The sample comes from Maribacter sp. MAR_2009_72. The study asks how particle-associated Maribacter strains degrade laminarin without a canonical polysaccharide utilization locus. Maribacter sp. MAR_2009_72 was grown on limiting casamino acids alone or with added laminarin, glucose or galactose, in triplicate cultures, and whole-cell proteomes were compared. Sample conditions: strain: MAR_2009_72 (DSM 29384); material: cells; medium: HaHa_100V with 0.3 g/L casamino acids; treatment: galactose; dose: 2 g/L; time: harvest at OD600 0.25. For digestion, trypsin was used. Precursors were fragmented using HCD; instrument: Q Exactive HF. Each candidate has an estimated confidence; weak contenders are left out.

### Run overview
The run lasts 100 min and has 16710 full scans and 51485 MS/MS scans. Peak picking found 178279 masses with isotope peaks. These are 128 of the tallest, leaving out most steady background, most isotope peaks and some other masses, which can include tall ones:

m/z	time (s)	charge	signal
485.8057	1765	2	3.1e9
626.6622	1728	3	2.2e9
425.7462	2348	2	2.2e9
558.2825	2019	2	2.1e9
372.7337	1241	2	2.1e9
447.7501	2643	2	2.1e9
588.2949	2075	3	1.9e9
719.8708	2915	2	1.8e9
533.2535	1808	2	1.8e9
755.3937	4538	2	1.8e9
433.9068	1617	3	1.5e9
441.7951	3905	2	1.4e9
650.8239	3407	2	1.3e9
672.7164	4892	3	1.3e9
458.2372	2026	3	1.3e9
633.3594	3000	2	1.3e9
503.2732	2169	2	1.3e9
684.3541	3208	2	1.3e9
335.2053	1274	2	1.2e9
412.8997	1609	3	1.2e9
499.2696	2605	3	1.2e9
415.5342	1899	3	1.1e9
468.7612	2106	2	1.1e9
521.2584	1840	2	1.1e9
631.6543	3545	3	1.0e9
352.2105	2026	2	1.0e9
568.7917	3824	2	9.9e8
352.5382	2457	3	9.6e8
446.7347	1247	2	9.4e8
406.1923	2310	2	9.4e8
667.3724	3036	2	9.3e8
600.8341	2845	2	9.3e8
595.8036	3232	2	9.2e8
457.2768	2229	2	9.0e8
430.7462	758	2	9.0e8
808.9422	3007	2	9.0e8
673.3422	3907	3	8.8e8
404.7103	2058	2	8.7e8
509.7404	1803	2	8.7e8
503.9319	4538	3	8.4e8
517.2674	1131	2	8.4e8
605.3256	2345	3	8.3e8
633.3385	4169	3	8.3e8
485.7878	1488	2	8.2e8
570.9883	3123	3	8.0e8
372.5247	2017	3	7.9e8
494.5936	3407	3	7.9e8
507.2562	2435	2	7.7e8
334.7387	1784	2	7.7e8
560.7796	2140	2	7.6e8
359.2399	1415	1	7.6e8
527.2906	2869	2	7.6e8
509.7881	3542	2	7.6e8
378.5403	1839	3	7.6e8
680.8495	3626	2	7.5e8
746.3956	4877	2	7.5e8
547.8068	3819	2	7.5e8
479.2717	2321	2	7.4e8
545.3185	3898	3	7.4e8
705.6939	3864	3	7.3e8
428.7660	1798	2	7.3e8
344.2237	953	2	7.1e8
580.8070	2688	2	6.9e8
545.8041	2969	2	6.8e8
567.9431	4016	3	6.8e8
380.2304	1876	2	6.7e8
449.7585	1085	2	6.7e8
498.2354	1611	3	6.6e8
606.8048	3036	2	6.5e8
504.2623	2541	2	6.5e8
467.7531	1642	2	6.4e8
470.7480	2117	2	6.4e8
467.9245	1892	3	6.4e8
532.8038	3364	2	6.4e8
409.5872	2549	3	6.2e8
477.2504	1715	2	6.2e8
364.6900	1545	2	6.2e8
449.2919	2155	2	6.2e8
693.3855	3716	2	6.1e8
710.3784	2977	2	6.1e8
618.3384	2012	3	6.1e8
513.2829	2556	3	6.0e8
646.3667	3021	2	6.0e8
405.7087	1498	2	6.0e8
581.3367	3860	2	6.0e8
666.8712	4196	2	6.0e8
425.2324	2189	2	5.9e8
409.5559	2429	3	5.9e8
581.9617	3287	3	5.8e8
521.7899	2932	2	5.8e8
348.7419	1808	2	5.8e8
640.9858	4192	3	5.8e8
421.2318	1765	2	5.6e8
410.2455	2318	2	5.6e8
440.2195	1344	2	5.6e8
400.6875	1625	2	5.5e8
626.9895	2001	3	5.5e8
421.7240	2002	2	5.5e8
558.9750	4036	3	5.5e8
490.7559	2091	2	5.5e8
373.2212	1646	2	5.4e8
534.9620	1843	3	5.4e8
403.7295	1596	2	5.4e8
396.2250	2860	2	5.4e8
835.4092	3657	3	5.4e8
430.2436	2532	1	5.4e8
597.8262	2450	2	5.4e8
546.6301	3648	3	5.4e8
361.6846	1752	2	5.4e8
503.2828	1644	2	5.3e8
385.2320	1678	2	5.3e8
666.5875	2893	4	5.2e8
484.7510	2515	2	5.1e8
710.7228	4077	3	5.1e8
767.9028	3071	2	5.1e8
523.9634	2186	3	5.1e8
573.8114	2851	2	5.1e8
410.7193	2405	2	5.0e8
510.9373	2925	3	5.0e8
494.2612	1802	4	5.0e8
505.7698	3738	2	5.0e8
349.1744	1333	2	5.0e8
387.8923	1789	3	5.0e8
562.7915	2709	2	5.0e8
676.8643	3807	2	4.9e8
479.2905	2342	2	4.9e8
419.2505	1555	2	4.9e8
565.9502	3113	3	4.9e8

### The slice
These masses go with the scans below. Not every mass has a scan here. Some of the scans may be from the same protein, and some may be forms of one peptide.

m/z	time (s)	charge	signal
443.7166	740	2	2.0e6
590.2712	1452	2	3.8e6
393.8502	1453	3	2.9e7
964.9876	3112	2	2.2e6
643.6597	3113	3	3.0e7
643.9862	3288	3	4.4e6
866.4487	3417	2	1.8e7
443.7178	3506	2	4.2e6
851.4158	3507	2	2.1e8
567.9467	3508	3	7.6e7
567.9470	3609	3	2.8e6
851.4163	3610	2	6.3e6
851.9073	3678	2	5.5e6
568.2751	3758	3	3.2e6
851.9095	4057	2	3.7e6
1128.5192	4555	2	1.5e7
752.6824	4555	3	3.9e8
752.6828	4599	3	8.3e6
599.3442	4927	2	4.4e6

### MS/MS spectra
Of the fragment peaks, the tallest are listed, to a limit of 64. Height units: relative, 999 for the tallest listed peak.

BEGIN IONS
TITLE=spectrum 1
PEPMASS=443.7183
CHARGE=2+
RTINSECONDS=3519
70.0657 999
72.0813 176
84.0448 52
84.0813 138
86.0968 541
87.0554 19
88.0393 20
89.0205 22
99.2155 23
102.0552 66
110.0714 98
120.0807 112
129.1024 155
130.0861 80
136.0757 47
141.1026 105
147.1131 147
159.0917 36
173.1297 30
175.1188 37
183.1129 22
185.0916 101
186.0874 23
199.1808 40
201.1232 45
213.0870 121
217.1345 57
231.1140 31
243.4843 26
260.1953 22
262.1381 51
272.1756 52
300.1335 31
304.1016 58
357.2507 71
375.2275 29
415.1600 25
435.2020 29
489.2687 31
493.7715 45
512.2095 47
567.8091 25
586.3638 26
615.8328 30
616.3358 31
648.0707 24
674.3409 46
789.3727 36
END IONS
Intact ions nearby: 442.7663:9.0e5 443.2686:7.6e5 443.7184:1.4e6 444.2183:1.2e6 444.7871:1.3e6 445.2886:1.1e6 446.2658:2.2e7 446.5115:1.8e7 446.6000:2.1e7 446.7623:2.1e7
Leading candidate: PDNANLDK
Match confidence: 99%
Could also be: none found
From: Catalase-peroxidase (katG, A0ABY0UX98, Maribacter dokdonensis)
Marked peaks: imm(P) 70.07 | imm(K-NH3) 84.08 | imm(L/I) 86.10 | imm(N) 87.06 | imm(D) 88.04 | y1-H2O+ 129.10 | y1-NH3+ 130.09 | y1+ 147.11 | a2+ 185.09 | int(NA) 186.09 | b2+ 213.09 | y2+ 262.14 | y3+ 375.23 | int(DNAN) 415.16 | parent-NH3++ 435.20 | y4+ 489.27 | b5+ 512.21 | y6+ 674.34 | y7+ 789.37

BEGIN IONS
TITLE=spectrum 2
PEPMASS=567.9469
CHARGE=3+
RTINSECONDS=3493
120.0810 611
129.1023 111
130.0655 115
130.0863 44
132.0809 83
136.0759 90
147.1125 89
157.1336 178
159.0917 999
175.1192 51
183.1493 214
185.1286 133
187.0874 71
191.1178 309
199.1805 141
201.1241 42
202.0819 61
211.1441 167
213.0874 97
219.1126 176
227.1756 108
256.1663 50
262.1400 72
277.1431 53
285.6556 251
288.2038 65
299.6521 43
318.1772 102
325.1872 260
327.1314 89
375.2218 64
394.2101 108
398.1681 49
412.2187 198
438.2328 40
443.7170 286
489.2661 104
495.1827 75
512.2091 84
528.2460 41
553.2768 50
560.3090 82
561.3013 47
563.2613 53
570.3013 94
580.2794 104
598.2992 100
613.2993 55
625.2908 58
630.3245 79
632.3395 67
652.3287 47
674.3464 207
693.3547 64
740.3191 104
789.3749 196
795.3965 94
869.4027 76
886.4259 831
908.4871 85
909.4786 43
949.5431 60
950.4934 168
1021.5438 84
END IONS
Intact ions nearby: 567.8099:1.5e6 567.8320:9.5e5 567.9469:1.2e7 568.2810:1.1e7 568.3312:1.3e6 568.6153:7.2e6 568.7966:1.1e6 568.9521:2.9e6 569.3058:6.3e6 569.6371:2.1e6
Compared with scan 1, the neutral mass is about 815.40 Da heavier. The two peak together, so the shorter may have broken off the longer in the ion source. The peaks in common include scan 1's y1+, y2+, y3+, y4+, y6+ and y7+.
Leading candidate: FAPLNSWPDNANLDK
Match confidence: 99%
Could also be: none found
From: Catalase-peroxidase (katG, A0ABY0UX98, Maribacter dokdonensis)
Marked peaks: imm(F) 120.08 | y1-H2O+ 129.10 | y1-NH3+ 130.09 | y1+ 147.11 | imm(W) 159.09 | int(PL-CO) 183.15 | a2+ 191.12 | int(NS) 202.08 | int(PL) 211.14 | int(PD) 213.09 | b2+ 219.11 | y2+ 262.14 | int(PLN) 325.19 | int(PDN) 327.13 | y3+ 375.22 | int(PDNA) 398.17 | int(PLNS) 412.22 | y8++ 443.72 | y4+ 489.27 | int(PDNAN) 512.21 | y9-NH3++ 528.25 | y5+ 560.31 | int(PLNSW) 598.30 | b6-NH3+ 613.30 | int(PDNANL) 625.29 | b6+ 630.32 | y6+ 674.35 | y7+ 789.37 | y8-NH3+ 869.40 | y8+ 886.43

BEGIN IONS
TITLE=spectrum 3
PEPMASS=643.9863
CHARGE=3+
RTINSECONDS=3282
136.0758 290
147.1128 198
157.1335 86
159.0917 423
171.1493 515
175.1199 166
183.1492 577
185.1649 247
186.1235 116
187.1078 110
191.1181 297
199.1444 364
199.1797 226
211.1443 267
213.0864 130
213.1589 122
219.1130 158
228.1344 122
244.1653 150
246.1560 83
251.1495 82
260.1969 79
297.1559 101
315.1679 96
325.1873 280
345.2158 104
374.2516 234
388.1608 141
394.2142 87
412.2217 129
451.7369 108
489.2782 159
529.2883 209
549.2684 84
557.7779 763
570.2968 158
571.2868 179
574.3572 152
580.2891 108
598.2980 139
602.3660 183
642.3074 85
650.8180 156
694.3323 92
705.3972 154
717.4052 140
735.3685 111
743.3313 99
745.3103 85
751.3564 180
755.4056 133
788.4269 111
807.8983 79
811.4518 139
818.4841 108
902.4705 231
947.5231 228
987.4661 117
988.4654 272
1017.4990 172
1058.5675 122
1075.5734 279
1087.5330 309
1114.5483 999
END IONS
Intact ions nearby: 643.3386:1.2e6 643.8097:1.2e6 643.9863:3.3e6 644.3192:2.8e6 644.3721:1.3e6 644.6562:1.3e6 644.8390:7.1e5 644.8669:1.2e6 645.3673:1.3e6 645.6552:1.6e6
Compared with scan 2, this peptide measures about 228.12 Da heavier. Recurring here: that scan's b2+. Moved by the same mass, divided by the ion's charge: that scan's y5+ to 788.43 (y7+ here), y6+ to 902.47 (y8+ here), y7+ to 1017.50 (y9+ here), y8+ to 1114.55 (y10+ here), y8++ to 557.78 (y10++ here).
Leading candidate: FAPLNSWPDNAN[Deamidated]LDKAR
Match confidence: 95%
Could also be: none found
From: Catalase-peroxidase (katG, A0ABY0UX98, Maribacter dokdonensis)
Marked peaks: imm(W) 159.09 | y1+ 175.12 | a2+ 191.12 | b2+ 219.11 | y2+ 246.16 | int(LNS-H2O) 297.16 | int(LNS) 315.17 | int(PLN) 325.19 | y3+ 374.25 | int(NSW) 388.16 | int(PLNS) 412.22 | y8++ 451.74 | y4+ 489.28 | y10-NH3++ 549.27 | y10++ 557.78 | y15+++ 571.29 | int(PLNSW) 598.30 | y5+ 602.37 | y11-NH3++ 642.31 | y11++ 650.82 | y12++ 694.33 | y13++ 751.36 | y7+ 788.43 | y14++ 807.90 | y8+ 902.47 | y9+ 1017.50 | y10+ 1114.55

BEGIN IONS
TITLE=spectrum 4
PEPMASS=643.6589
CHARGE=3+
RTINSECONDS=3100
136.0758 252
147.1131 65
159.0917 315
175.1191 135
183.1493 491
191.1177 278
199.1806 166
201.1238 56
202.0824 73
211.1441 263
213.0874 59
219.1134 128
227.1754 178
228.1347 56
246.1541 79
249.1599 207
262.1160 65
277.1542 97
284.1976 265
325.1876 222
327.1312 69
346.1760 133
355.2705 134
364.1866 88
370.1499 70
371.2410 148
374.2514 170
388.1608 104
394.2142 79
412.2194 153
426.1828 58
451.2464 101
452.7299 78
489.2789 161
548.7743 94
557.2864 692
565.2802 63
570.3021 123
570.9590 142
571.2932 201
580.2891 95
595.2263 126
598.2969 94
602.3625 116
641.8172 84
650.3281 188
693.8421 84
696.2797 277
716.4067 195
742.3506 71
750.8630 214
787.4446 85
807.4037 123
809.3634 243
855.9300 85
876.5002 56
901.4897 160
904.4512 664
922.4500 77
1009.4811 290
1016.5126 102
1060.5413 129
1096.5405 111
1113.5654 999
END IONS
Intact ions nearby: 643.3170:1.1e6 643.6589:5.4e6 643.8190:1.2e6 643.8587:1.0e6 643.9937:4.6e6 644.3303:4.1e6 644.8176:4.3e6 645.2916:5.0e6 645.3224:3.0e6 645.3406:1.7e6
Compared with scan 3, the neutral mass is about 0.98 Da lighter. The peaks in common include that scan's b2+, y1+, y2+, y3+, y4+ and y5+. Shifted by that mass, divided by the ion's charge: scan 3's y7+ to 787.44, y8+ to 901.49, y8++ to 451.25, y9+ to 1016.51, y10+ to 1113.57.
Leading candidate: FAPLNSWPDNANLDKAR
Match confidence: 99%
Could also be: none found
From: Catalase-peroxidase (katG, A0ABY0UX98, Maribacter dokdonensis)
Marked peaks: imm(W) 159.09 | y1+ 175.12 | int(PL-CO) 183.15 | a2+ 191.12 | int(NS) 202.08 | int(PL) 211.14 | int(PD) 213.09 | b2+ 219.11 | int(LN) 228.13 | y2+ 246.15 | int(PLN) 325.19 | int(PDN) 327.13 | int(NSW-H2O) 370.15 | y3+ 374.25 | int(NSW) 388.16 | int(PLNS) 412.22 | y8++ 451.25 | y4+ 489.28 | y10-NH3++ 548.77 | y10++ 557.29 | y15+++ 570.96 | y15+++ isotope 571.29 | int(PLNSW) 598.30 | y5+ 602.36 | y11-NH3++ 641.82 | y11++ 650.33 | y12++ 693.84 | y6+ 716.41 | y13-NH3++ 742.35 | y13++ 750.86 | y7+ 787.44 | y14++ 807.40 | y15++ 855.93 | y8+ 901.49 | y9+ 1016.51 | y10-NH3+ 1096.54 | y10+ 1113.57
Probable second peptide in the scan: ILGVPSYADPVR [z=2] - b2+ 227.18 | b3+ 284.20 | y3+ 371.24 | y8+ 904.45 | y10+ 1060.54

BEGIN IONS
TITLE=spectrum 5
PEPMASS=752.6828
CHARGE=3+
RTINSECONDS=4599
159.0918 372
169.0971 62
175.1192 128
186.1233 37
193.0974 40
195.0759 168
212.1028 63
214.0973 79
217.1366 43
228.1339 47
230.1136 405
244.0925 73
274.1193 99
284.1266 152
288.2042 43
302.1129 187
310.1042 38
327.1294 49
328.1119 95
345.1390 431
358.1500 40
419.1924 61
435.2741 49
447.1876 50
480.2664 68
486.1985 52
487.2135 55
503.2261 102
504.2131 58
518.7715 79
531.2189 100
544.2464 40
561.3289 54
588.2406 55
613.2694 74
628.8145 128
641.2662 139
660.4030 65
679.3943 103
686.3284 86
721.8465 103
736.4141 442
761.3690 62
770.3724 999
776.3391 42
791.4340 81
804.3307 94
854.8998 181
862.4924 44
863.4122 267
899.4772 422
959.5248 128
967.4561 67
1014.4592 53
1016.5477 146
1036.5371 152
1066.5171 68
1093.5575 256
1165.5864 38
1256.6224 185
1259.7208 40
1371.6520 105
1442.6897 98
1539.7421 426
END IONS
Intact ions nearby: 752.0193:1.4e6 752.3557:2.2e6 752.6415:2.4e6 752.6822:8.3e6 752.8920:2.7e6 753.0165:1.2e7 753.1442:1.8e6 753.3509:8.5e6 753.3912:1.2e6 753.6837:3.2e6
Leading candidate: unidentified

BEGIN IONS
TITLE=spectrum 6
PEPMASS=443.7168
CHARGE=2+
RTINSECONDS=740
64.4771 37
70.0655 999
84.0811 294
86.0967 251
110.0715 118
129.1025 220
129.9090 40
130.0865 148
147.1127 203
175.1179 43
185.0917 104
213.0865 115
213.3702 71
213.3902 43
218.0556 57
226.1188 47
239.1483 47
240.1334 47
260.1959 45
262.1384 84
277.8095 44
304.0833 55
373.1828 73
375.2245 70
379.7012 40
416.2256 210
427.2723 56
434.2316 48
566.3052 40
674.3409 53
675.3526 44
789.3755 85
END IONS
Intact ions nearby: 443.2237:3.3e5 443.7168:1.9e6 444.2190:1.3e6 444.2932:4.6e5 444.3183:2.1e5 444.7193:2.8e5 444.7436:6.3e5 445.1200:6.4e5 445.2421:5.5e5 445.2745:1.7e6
Same precursor as scan 1, but 46 min earlier. Recurring here: that scan's b2+, y1+, y2+, y3+, y6+ and y7+.
Leading candidate: PDNANLDK
Match confidence: 99%
Could also be: none found
From: Catalase-peroxidase (katG, A0ABY0UX98, Maribacter dokdonensis)
Marked peaks: imm(P) 70.07 | imm(K-NH3) 84.08 | imm(L/I) 86.10 | y1-H2O+ 129.10 | y1-NH3+ 130.09 | y1+ 147.11 | a2+ 185.09 | b2+ 213.09 | y2+ 262.14 | y3+ 375.22 | y6+ 674.34 | y7+ 789.38

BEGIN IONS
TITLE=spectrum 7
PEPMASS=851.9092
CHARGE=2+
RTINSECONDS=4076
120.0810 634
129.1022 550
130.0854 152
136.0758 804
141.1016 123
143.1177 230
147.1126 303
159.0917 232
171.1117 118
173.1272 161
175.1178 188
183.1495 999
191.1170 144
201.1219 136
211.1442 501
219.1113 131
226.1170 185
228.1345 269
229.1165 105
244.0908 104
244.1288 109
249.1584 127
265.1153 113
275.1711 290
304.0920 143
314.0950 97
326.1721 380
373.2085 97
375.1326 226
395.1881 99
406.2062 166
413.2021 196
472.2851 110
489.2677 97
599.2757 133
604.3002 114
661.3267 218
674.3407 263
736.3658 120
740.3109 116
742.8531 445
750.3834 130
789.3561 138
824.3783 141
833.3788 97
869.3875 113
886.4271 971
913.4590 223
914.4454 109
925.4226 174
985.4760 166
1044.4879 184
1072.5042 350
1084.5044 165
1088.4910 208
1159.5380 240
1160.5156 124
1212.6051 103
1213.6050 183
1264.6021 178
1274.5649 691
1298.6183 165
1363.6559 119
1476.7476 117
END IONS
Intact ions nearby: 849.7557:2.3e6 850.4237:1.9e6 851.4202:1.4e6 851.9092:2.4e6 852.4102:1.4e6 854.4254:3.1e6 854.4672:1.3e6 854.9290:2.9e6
Relative to scan 2, the neutral mass is about 0.98 Da heavier. Shared peaks include that scan's b2+, y1+, y4+, y6+ and y8+.
Leading candidate: FAPLN[Deamidated]SWPDNANLDK
Match confidence: 98%
Could also be: none found
From: Catalase-peroxidase (katG, A0ABY0UX98, Maribacter dokdonensis)
Marked peaks: imm(F) 120.08 | y1-H2O+ 129.10 | y1-NH3+ 130.09 | y1+ 147.11 | imm(W) 159.09 | a2+ 191.12 | b2+ 219.11 | y2-H2O+ 244.13 | int(PLN[Deamidated]) 326.17 | y7++ 395.19 | int(PLN[Deamidated]S) 413.20 | y4+ 489.27 | y6+ 674.34 | y13++ 742.85 | y8-NH3+ 869.39 | y8+ 886.43 | b8+ 914.45 | y9+ 1072.50 | y10+ 1159.54 | y11+ 1274.56

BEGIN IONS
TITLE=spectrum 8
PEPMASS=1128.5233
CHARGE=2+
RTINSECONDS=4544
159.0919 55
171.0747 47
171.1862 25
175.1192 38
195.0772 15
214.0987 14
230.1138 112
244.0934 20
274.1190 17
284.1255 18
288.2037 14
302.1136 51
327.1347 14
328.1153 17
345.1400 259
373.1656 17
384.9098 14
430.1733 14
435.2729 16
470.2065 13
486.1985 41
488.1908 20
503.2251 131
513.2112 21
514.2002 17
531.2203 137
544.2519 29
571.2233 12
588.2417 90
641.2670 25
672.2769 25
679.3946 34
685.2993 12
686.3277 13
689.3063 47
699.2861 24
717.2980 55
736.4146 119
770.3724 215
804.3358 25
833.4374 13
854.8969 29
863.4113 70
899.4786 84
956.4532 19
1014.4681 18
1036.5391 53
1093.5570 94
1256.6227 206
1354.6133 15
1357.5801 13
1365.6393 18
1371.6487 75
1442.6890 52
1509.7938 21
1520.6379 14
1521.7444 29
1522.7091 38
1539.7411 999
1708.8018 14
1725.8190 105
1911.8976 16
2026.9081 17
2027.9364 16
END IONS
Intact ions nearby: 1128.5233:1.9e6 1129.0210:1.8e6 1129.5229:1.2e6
Leading candidate: not identified

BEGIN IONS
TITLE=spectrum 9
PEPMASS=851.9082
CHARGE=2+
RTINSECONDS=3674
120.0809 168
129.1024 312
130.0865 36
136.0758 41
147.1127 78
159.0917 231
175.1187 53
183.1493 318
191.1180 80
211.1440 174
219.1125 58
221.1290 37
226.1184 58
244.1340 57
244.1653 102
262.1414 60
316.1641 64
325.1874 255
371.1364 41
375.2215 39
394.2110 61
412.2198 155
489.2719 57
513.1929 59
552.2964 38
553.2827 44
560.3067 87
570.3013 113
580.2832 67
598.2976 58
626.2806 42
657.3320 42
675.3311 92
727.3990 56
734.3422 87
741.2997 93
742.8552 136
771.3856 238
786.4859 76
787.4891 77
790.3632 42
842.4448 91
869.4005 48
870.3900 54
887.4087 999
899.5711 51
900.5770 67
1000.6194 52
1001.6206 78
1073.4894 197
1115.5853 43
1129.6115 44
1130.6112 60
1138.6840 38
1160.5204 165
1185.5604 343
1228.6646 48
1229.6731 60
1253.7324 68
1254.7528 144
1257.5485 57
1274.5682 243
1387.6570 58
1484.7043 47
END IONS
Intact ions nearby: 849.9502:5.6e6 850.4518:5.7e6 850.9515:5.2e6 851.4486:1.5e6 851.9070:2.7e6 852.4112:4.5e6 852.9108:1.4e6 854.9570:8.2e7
The same precursor as scan 7, but 7 min earlier. A modification may sit on another residue here, which would move the fragments between the two sites. Shared peaks include that scan's b2+, y1+, y4+, y11+ and y13++.
Leading candidate: FAPLNSWPDN[Deamidated]ANLDK
Match confidence: 98%
Could also be: none found
From: Catalase-peroxidase (katG, A0ABY0UX98, Maribacter dokdonensis)
Marked peaks: imm(F) 120.08 | y1-H2O+ 129.10 | y1-NH3+ 130.09 | y1+ 147.11 | imm(W) 159.09 | int(PL-CO) 183.15 | a2+ 191.12 | int(PL) 211.14 | b2+ 219.11 | y2-H2O+ 244.13 | y2+ 262.14 | b3+ 316.16 | int(PLN) 325.19 | y3+ 375.22 | int(PLNS) 412.22 | y4+ 489.27 | int(PDN[Deamidated]AN) 513.19 | y5+ 560.31 | int(PLNSW) 598.30 | int(PDN[Deamidated]ANL) 626.28 | y6+ 675.33 | y13-NH3++ 734.34 | y13++ 742.86 | y7+ 790.36 | y8-H2O+ 869.40 | y8-NH3+ 870.39 | y8+ 887.41 | y9+ 1073.49 | y10+ 1160.52 | y11-NH3+ 1257.55 | y11+ 1274.57 | y12+ 1387.66 | y13+ 1484.70

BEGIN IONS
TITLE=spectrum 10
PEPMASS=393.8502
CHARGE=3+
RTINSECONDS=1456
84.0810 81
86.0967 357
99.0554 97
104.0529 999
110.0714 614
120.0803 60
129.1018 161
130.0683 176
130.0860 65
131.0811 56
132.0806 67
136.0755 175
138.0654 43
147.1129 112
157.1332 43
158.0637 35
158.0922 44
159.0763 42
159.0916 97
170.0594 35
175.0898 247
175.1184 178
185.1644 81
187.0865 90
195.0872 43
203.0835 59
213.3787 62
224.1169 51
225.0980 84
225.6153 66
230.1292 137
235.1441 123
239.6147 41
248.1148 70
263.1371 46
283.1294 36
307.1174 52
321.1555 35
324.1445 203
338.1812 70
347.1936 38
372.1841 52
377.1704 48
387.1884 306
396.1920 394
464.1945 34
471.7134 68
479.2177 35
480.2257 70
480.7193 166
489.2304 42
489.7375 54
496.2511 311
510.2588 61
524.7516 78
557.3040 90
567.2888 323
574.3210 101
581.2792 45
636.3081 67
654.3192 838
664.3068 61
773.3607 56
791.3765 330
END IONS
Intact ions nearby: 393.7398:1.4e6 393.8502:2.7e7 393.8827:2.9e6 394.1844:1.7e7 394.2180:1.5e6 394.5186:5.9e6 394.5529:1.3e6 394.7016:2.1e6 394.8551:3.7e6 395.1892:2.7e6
Leading candidate: MAWHSAGTYR
Match confidence: 99%
Could also be: none found
From: Catalase-peroxidase (katG, A0ABY0UX98, Maribacter dokdonensis)
Marked peaks: imm(M) 104.05 | imm(H) 110.07 | int(SA-CO) 131.08 | imm(Y) 136.08 | y1-NH3+ 158.09 | int(SA) 159.08 | imm(W) 159.09 | a2+ 175.09 | y1+ 175.12 | b2+ 203.08 | int(HS) 225.10 | y2-NH3+ 321.16 | int(WH) 324.14 | y2+ 338.18 | y7-H2O++ 387.19 | y7++ 396.19 | y4-NH3+ 479.22 | y8-H2O++ 480.23 | y8-NH3++ 480.72 | y8++ 489.23 | y4+ 496.25 | y9++ 524.75 | y5+ 567.29 | y6-H2O+ 636.31 | y6+ 654.32 | y7-H2O+ 773.36 | y7+ 791.38

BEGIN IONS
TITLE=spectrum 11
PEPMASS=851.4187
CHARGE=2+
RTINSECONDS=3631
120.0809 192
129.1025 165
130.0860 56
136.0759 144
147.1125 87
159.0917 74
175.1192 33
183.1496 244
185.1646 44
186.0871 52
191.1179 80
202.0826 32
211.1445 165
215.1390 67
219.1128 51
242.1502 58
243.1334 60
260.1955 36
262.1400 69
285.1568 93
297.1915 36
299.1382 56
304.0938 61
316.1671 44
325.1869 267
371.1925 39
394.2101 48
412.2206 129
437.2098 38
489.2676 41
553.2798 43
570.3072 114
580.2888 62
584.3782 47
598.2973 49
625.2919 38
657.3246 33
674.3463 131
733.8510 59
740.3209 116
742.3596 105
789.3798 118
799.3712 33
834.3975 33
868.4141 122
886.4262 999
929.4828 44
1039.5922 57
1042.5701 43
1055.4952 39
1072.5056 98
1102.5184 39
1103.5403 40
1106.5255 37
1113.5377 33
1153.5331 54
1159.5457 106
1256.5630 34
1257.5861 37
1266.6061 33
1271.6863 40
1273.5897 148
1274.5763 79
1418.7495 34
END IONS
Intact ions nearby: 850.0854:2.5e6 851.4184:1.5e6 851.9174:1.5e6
The same neutral mass as scan 2, in a different charge state, but 2 min later. Shared peaks include that scan's b2+, y1+, y2+, y4+, y6+, y7+ and y8+.
Leading candidate: FAPLNSWPDNANLDK
Match confidence: 99%
Could also be: none found
From: Catalase-peroxidase (katG, A0ABY0UX98, Maribacter dokdonensis)
Marked peaks: imm(F) 120.08 | y1-H2O+ 129.10 | y1-NH3+ 130.09 | y1+ 147.11 | imm(W) 159.09 | int(PL-CO) 183.15 | int(NA) 186.09 | a2+ 191.12 | int(NS) 202.08 | int(PL) 211.14 | b2+ 219.11 | y2+ 262.14 | b3+ 316.17 | int(PLN) 325.19 | int(PLNS) 412.22 | y4+ 489.27 | int(PLNSW) 598.30 | int(PDNANL) 625.29 | y6-NH3+ 657.32 | y6+ 674.35 | y13-NH3++ 733.85 | y13++ 742.36 | y7+ 789.38 | b7-NH3+ 799.37 | y8-H2O+ 868.41 | y8+ 886.43 | y9+ 1072.51 | y10+ 1159.55 | y11-NH3+ 1256.56 | y11+ 1273.59

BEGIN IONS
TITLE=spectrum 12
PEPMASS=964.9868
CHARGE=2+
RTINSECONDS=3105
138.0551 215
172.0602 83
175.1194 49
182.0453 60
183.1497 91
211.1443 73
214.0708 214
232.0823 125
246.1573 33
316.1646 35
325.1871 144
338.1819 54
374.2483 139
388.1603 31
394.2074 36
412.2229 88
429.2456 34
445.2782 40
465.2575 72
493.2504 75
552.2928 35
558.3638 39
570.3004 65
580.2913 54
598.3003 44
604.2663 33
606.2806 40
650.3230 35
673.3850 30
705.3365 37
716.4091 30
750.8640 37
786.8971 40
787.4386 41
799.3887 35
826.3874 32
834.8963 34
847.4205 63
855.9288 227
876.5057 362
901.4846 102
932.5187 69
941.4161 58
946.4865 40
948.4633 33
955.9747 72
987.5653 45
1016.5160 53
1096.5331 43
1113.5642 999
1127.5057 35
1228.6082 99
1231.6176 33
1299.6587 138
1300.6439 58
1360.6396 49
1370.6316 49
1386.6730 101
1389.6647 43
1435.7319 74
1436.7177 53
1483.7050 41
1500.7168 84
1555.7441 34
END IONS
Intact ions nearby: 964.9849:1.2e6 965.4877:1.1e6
The same neutral mass as scan 4, at another charge and at about the same time. Shared peaks include that scan's y6+, y7+, y8+, y9+, y10+, y11++, y13++ and y15++.
Leading candidate: FAPLNSWPDNANLDKAR
Match confidence: 99%
Could also be: none found
From: Catalase-peroxidase (katG, A0ABY0UX98, Maribacter dokdonensis)
Marked peaks: y1+ 175.12 | int(PL-CO) 183.15 | int(PL) 211.14 | y2+ 246.16 | b3+ 316.16 | int(PLN) 325.19 | y3+ 374.25 | int(NSW) 388.16 | b4+ 429.25 | int(PLNSW) 598.30 | y11++ 650.32 | y6+ 716.41 | y13++ 750.86 | y7+ 787.44 | b7-NH3+ 799.39 | y15-NH3++ 847.42 | y15++ 855.93 | y8+ 901.48 | parent-H2O++ 955.97 | y9+ 1016.52 | y10-NH3+ 1096.53 | y10+ 1113.56 | y11+ 1299.66 | y12+ 1386.67 | y13-NH3+ 1483.71 | y13+ 1500.72 | b14+ 1555.74

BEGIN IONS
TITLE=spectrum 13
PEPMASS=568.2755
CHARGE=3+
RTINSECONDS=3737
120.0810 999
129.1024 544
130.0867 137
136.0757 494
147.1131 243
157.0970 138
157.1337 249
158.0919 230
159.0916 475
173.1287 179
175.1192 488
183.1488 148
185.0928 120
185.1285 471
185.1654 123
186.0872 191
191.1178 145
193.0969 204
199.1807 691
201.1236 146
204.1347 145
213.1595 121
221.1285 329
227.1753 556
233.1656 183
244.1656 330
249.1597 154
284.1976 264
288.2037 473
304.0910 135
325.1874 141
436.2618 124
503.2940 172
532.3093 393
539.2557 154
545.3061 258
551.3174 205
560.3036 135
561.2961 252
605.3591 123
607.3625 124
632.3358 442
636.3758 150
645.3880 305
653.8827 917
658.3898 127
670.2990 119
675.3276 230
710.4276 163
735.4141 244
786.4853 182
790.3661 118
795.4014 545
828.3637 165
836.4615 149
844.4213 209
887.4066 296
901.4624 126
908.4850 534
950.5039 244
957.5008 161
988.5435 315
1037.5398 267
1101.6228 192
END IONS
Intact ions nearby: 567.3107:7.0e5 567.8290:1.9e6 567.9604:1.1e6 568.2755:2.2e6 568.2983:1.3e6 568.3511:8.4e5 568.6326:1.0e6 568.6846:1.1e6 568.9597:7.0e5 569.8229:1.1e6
The same neutral mass as scan 9, in a different charge state. The peaks in common include scan 9's y1+, y5+, y6+, y7+ and y8+.
Leading candidate: FAPLNSWPDN[Deamidated]ANLDK
Match confidence: 65%
Could also be: FAPLNSWPDNAN[Deamidated]LDK (15%)
Localization is not certain.
From: Catalase-peroxidase (katG, A0ABY0UX98, Maribacter dokdonensis), if the peptide is right
Marked peaks, taking the likeliest candidate: imm(F) 120.08 | y1-H2O+ 129.10 | y1-NH3+ 130.09 | y1+ 147.11 | imm(W) 159.09 | a2+ 191.12 | y5+ 560.30 | y6+ 675.33 | y7+ 790.37 | y8+ 887.41

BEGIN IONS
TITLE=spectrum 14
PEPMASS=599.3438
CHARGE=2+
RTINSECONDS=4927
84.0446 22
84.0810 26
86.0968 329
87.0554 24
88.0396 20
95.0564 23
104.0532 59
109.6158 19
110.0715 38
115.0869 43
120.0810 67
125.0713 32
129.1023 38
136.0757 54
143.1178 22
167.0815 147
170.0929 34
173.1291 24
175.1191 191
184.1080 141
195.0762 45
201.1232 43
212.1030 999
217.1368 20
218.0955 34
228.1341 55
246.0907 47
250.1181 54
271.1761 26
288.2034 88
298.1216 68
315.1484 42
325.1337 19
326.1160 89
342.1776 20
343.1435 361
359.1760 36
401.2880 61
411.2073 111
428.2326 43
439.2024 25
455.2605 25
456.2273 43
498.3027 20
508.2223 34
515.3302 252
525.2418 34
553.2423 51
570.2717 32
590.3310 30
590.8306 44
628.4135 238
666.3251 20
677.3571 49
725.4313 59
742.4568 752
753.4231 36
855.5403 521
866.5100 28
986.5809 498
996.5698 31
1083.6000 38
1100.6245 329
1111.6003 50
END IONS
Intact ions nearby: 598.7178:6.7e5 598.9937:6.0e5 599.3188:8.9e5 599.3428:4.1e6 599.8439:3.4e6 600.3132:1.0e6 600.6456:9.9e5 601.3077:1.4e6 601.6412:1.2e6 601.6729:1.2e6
Leading candidate: PNMLNLNILR
Match confidence: 99%
Could also be: none found
From: Catalase-peroxidase (katG, A0ABY0UX98, Maribacter dokdonensis)
Marked peaks: imm(L/I) 86.10 | imm(N) 87.06 | imm(M) 104.05 | y1+ 175.12 | a2+ 184.11 | b2-NH3+ 195.08 | b2+ 212.10 | int(NM-CO) 218.10 | int(LN) 228.13 | int(NM) 246.09 | y2-NH3+ 271.18 | y2+ 288.20 | a3+ 315.15 | b3-H2O+ 325.13 | b3-NH3+ 326.12 | int(NLN) 342.18 | b3+ 343.14 | int(NML) 359.18 | y3+ 401.29 | a4+ 428.23 | b4-NH3+ 439.20 | int(LNLN) 455.26 | b4+ 456.23 | y4-NH3+ 498.30 | y4+ 515.33 | b5-NH3+ 553.24 | b5+ 570.27 | parent-H2O++ 590.33 | parent-NH3++ 590.83 | y5+ 628.41 | b6-NH3+ 666.33 | y6-NH3+ 725.43 | y6+ 742.46 | y7+ 855.54 | y8+ 986.58 | y9-NH3+ 1083.60 | y9+ 1100.62

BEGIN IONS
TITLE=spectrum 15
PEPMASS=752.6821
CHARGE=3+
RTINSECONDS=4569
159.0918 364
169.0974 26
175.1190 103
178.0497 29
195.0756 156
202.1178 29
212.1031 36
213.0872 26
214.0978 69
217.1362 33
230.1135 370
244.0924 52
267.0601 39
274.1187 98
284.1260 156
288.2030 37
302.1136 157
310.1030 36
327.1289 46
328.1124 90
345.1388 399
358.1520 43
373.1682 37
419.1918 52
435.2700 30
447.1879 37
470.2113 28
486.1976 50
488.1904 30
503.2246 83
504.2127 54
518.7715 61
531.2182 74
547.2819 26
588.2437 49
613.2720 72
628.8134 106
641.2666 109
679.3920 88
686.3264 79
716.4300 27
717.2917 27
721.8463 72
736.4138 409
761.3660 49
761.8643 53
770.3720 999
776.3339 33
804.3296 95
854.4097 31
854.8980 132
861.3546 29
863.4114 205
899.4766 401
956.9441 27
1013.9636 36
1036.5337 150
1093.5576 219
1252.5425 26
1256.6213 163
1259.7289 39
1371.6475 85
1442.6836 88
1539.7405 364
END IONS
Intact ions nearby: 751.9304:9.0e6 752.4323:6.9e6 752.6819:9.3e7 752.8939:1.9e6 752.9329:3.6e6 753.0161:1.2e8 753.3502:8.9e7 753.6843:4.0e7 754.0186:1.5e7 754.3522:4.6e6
Leading candidate: none found

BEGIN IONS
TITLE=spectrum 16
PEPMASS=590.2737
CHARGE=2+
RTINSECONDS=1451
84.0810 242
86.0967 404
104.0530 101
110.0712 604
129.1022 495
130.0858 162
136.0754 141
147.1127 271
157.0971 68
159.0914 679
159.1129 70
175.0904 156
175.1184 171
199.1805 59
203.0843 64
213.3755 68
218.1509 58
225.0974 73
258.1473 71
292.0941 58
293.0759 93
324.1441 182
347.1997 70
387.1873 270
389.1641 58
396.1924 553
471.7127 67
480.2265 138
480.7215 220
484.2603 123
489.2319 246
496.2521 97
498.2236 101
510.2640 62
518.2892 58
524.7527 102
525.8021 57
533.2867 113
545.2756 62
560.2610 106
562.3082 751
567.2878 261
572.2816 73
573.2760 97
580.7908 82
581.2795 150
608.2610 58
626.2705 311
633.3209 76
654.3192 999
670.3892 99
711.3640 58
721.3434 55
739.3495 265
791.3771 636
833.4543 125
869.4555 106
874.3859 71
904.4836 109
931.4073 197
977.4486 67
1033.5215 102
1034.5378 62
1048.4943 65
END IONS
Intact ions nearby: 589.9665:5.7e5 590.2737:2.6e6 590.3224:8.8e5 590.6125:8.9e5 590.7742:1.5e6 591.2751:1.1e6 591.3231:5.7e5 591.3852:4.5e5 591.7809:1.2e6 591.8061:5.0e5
The same neutral mass as scan 10, at another charge and at about the same time. Recurring here: that scan's y1+, y4+, y5+, y6+, y7+, y7++, y8++ and y9++.
Leading candidate: MAWHSAGTYR
Match confidence: 99%
Could also be: none found
From: Catalase-peroxidase (katG, A0ABY0UX98, Maribacter dokdonensis)
Marked peaks: imm(M) 104.05 | imm(H) 110.07 | imm(Y) 136.08 | imm(W) 159.09 | a2+ 175.09 | y1+ 175.12 | b2+ 203.08 | int(HS) 225.10 | int(WH) 324.14 | y7-H2O++ 387.19 | b3+ 389.16 | y7++ 396.19 | y8-H2O++ 480.23 | y8-NH3++ 480.72 | y8++ 489.23 | y4+ 496.25 | y9++ 524.75 | y5+ 567.29 | y6+ 654.32 | y7+ 791.38 | y8+ 977.45 | y9+ 1048.49

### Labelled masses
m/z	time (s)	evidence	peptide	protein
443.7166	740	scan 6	PDNANLDK	katG
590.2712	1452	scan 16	MAWHSAGTYR	katG
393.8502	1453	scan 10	MAWHSAGTYR	katG
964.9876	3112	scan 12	FAPLNSWPDNANLDKAR	katG
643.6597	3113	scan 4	FAPLNSWPDNANLDKAR	katG
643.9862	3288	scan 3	FAPLNSWPDNAN[Deamidated]LDKAR	katG
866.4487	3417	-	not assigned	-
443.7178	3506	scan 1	PDNANLDK	katG
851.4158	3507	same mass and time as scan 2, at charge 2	FAPLNSWPDNANLDK	katG
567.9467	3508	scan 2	FAPLNSWPDNANLDK	katG
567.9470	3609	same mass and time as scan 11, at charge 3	FAPLNSWPDNANLDK	katG
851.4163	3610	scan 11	FAPLNSWPDNANLDK	katG
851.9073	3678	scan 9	FAPLNSWPDN[Deamidated]ANLDK	katG
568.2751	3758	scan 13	FAPLNSWPDN[Deamidated]ANLDK (uncertain)	katG, if the peptide is right
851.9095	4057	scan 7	FAPLN[Deamidated]SWPDNANLDK	katG
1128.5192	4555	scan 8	not assigned	-
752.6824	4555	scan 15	not assigned	-
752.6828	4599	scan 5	not assigned	-
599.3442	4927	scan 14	PNMLNLNILR	katG

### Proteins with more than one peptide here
- Scans 1, 2, 3, 4, 6, 7, 9, 10, 11, 12, 14 and 16: 5 peptides of Catalase-peroxidase (katG, A0ABY0UX98, Maribacter dokdonensis). These scans cover residues 43-52, 108-117 and 132-148 of its 748 residues. Scan 13 may belong here too.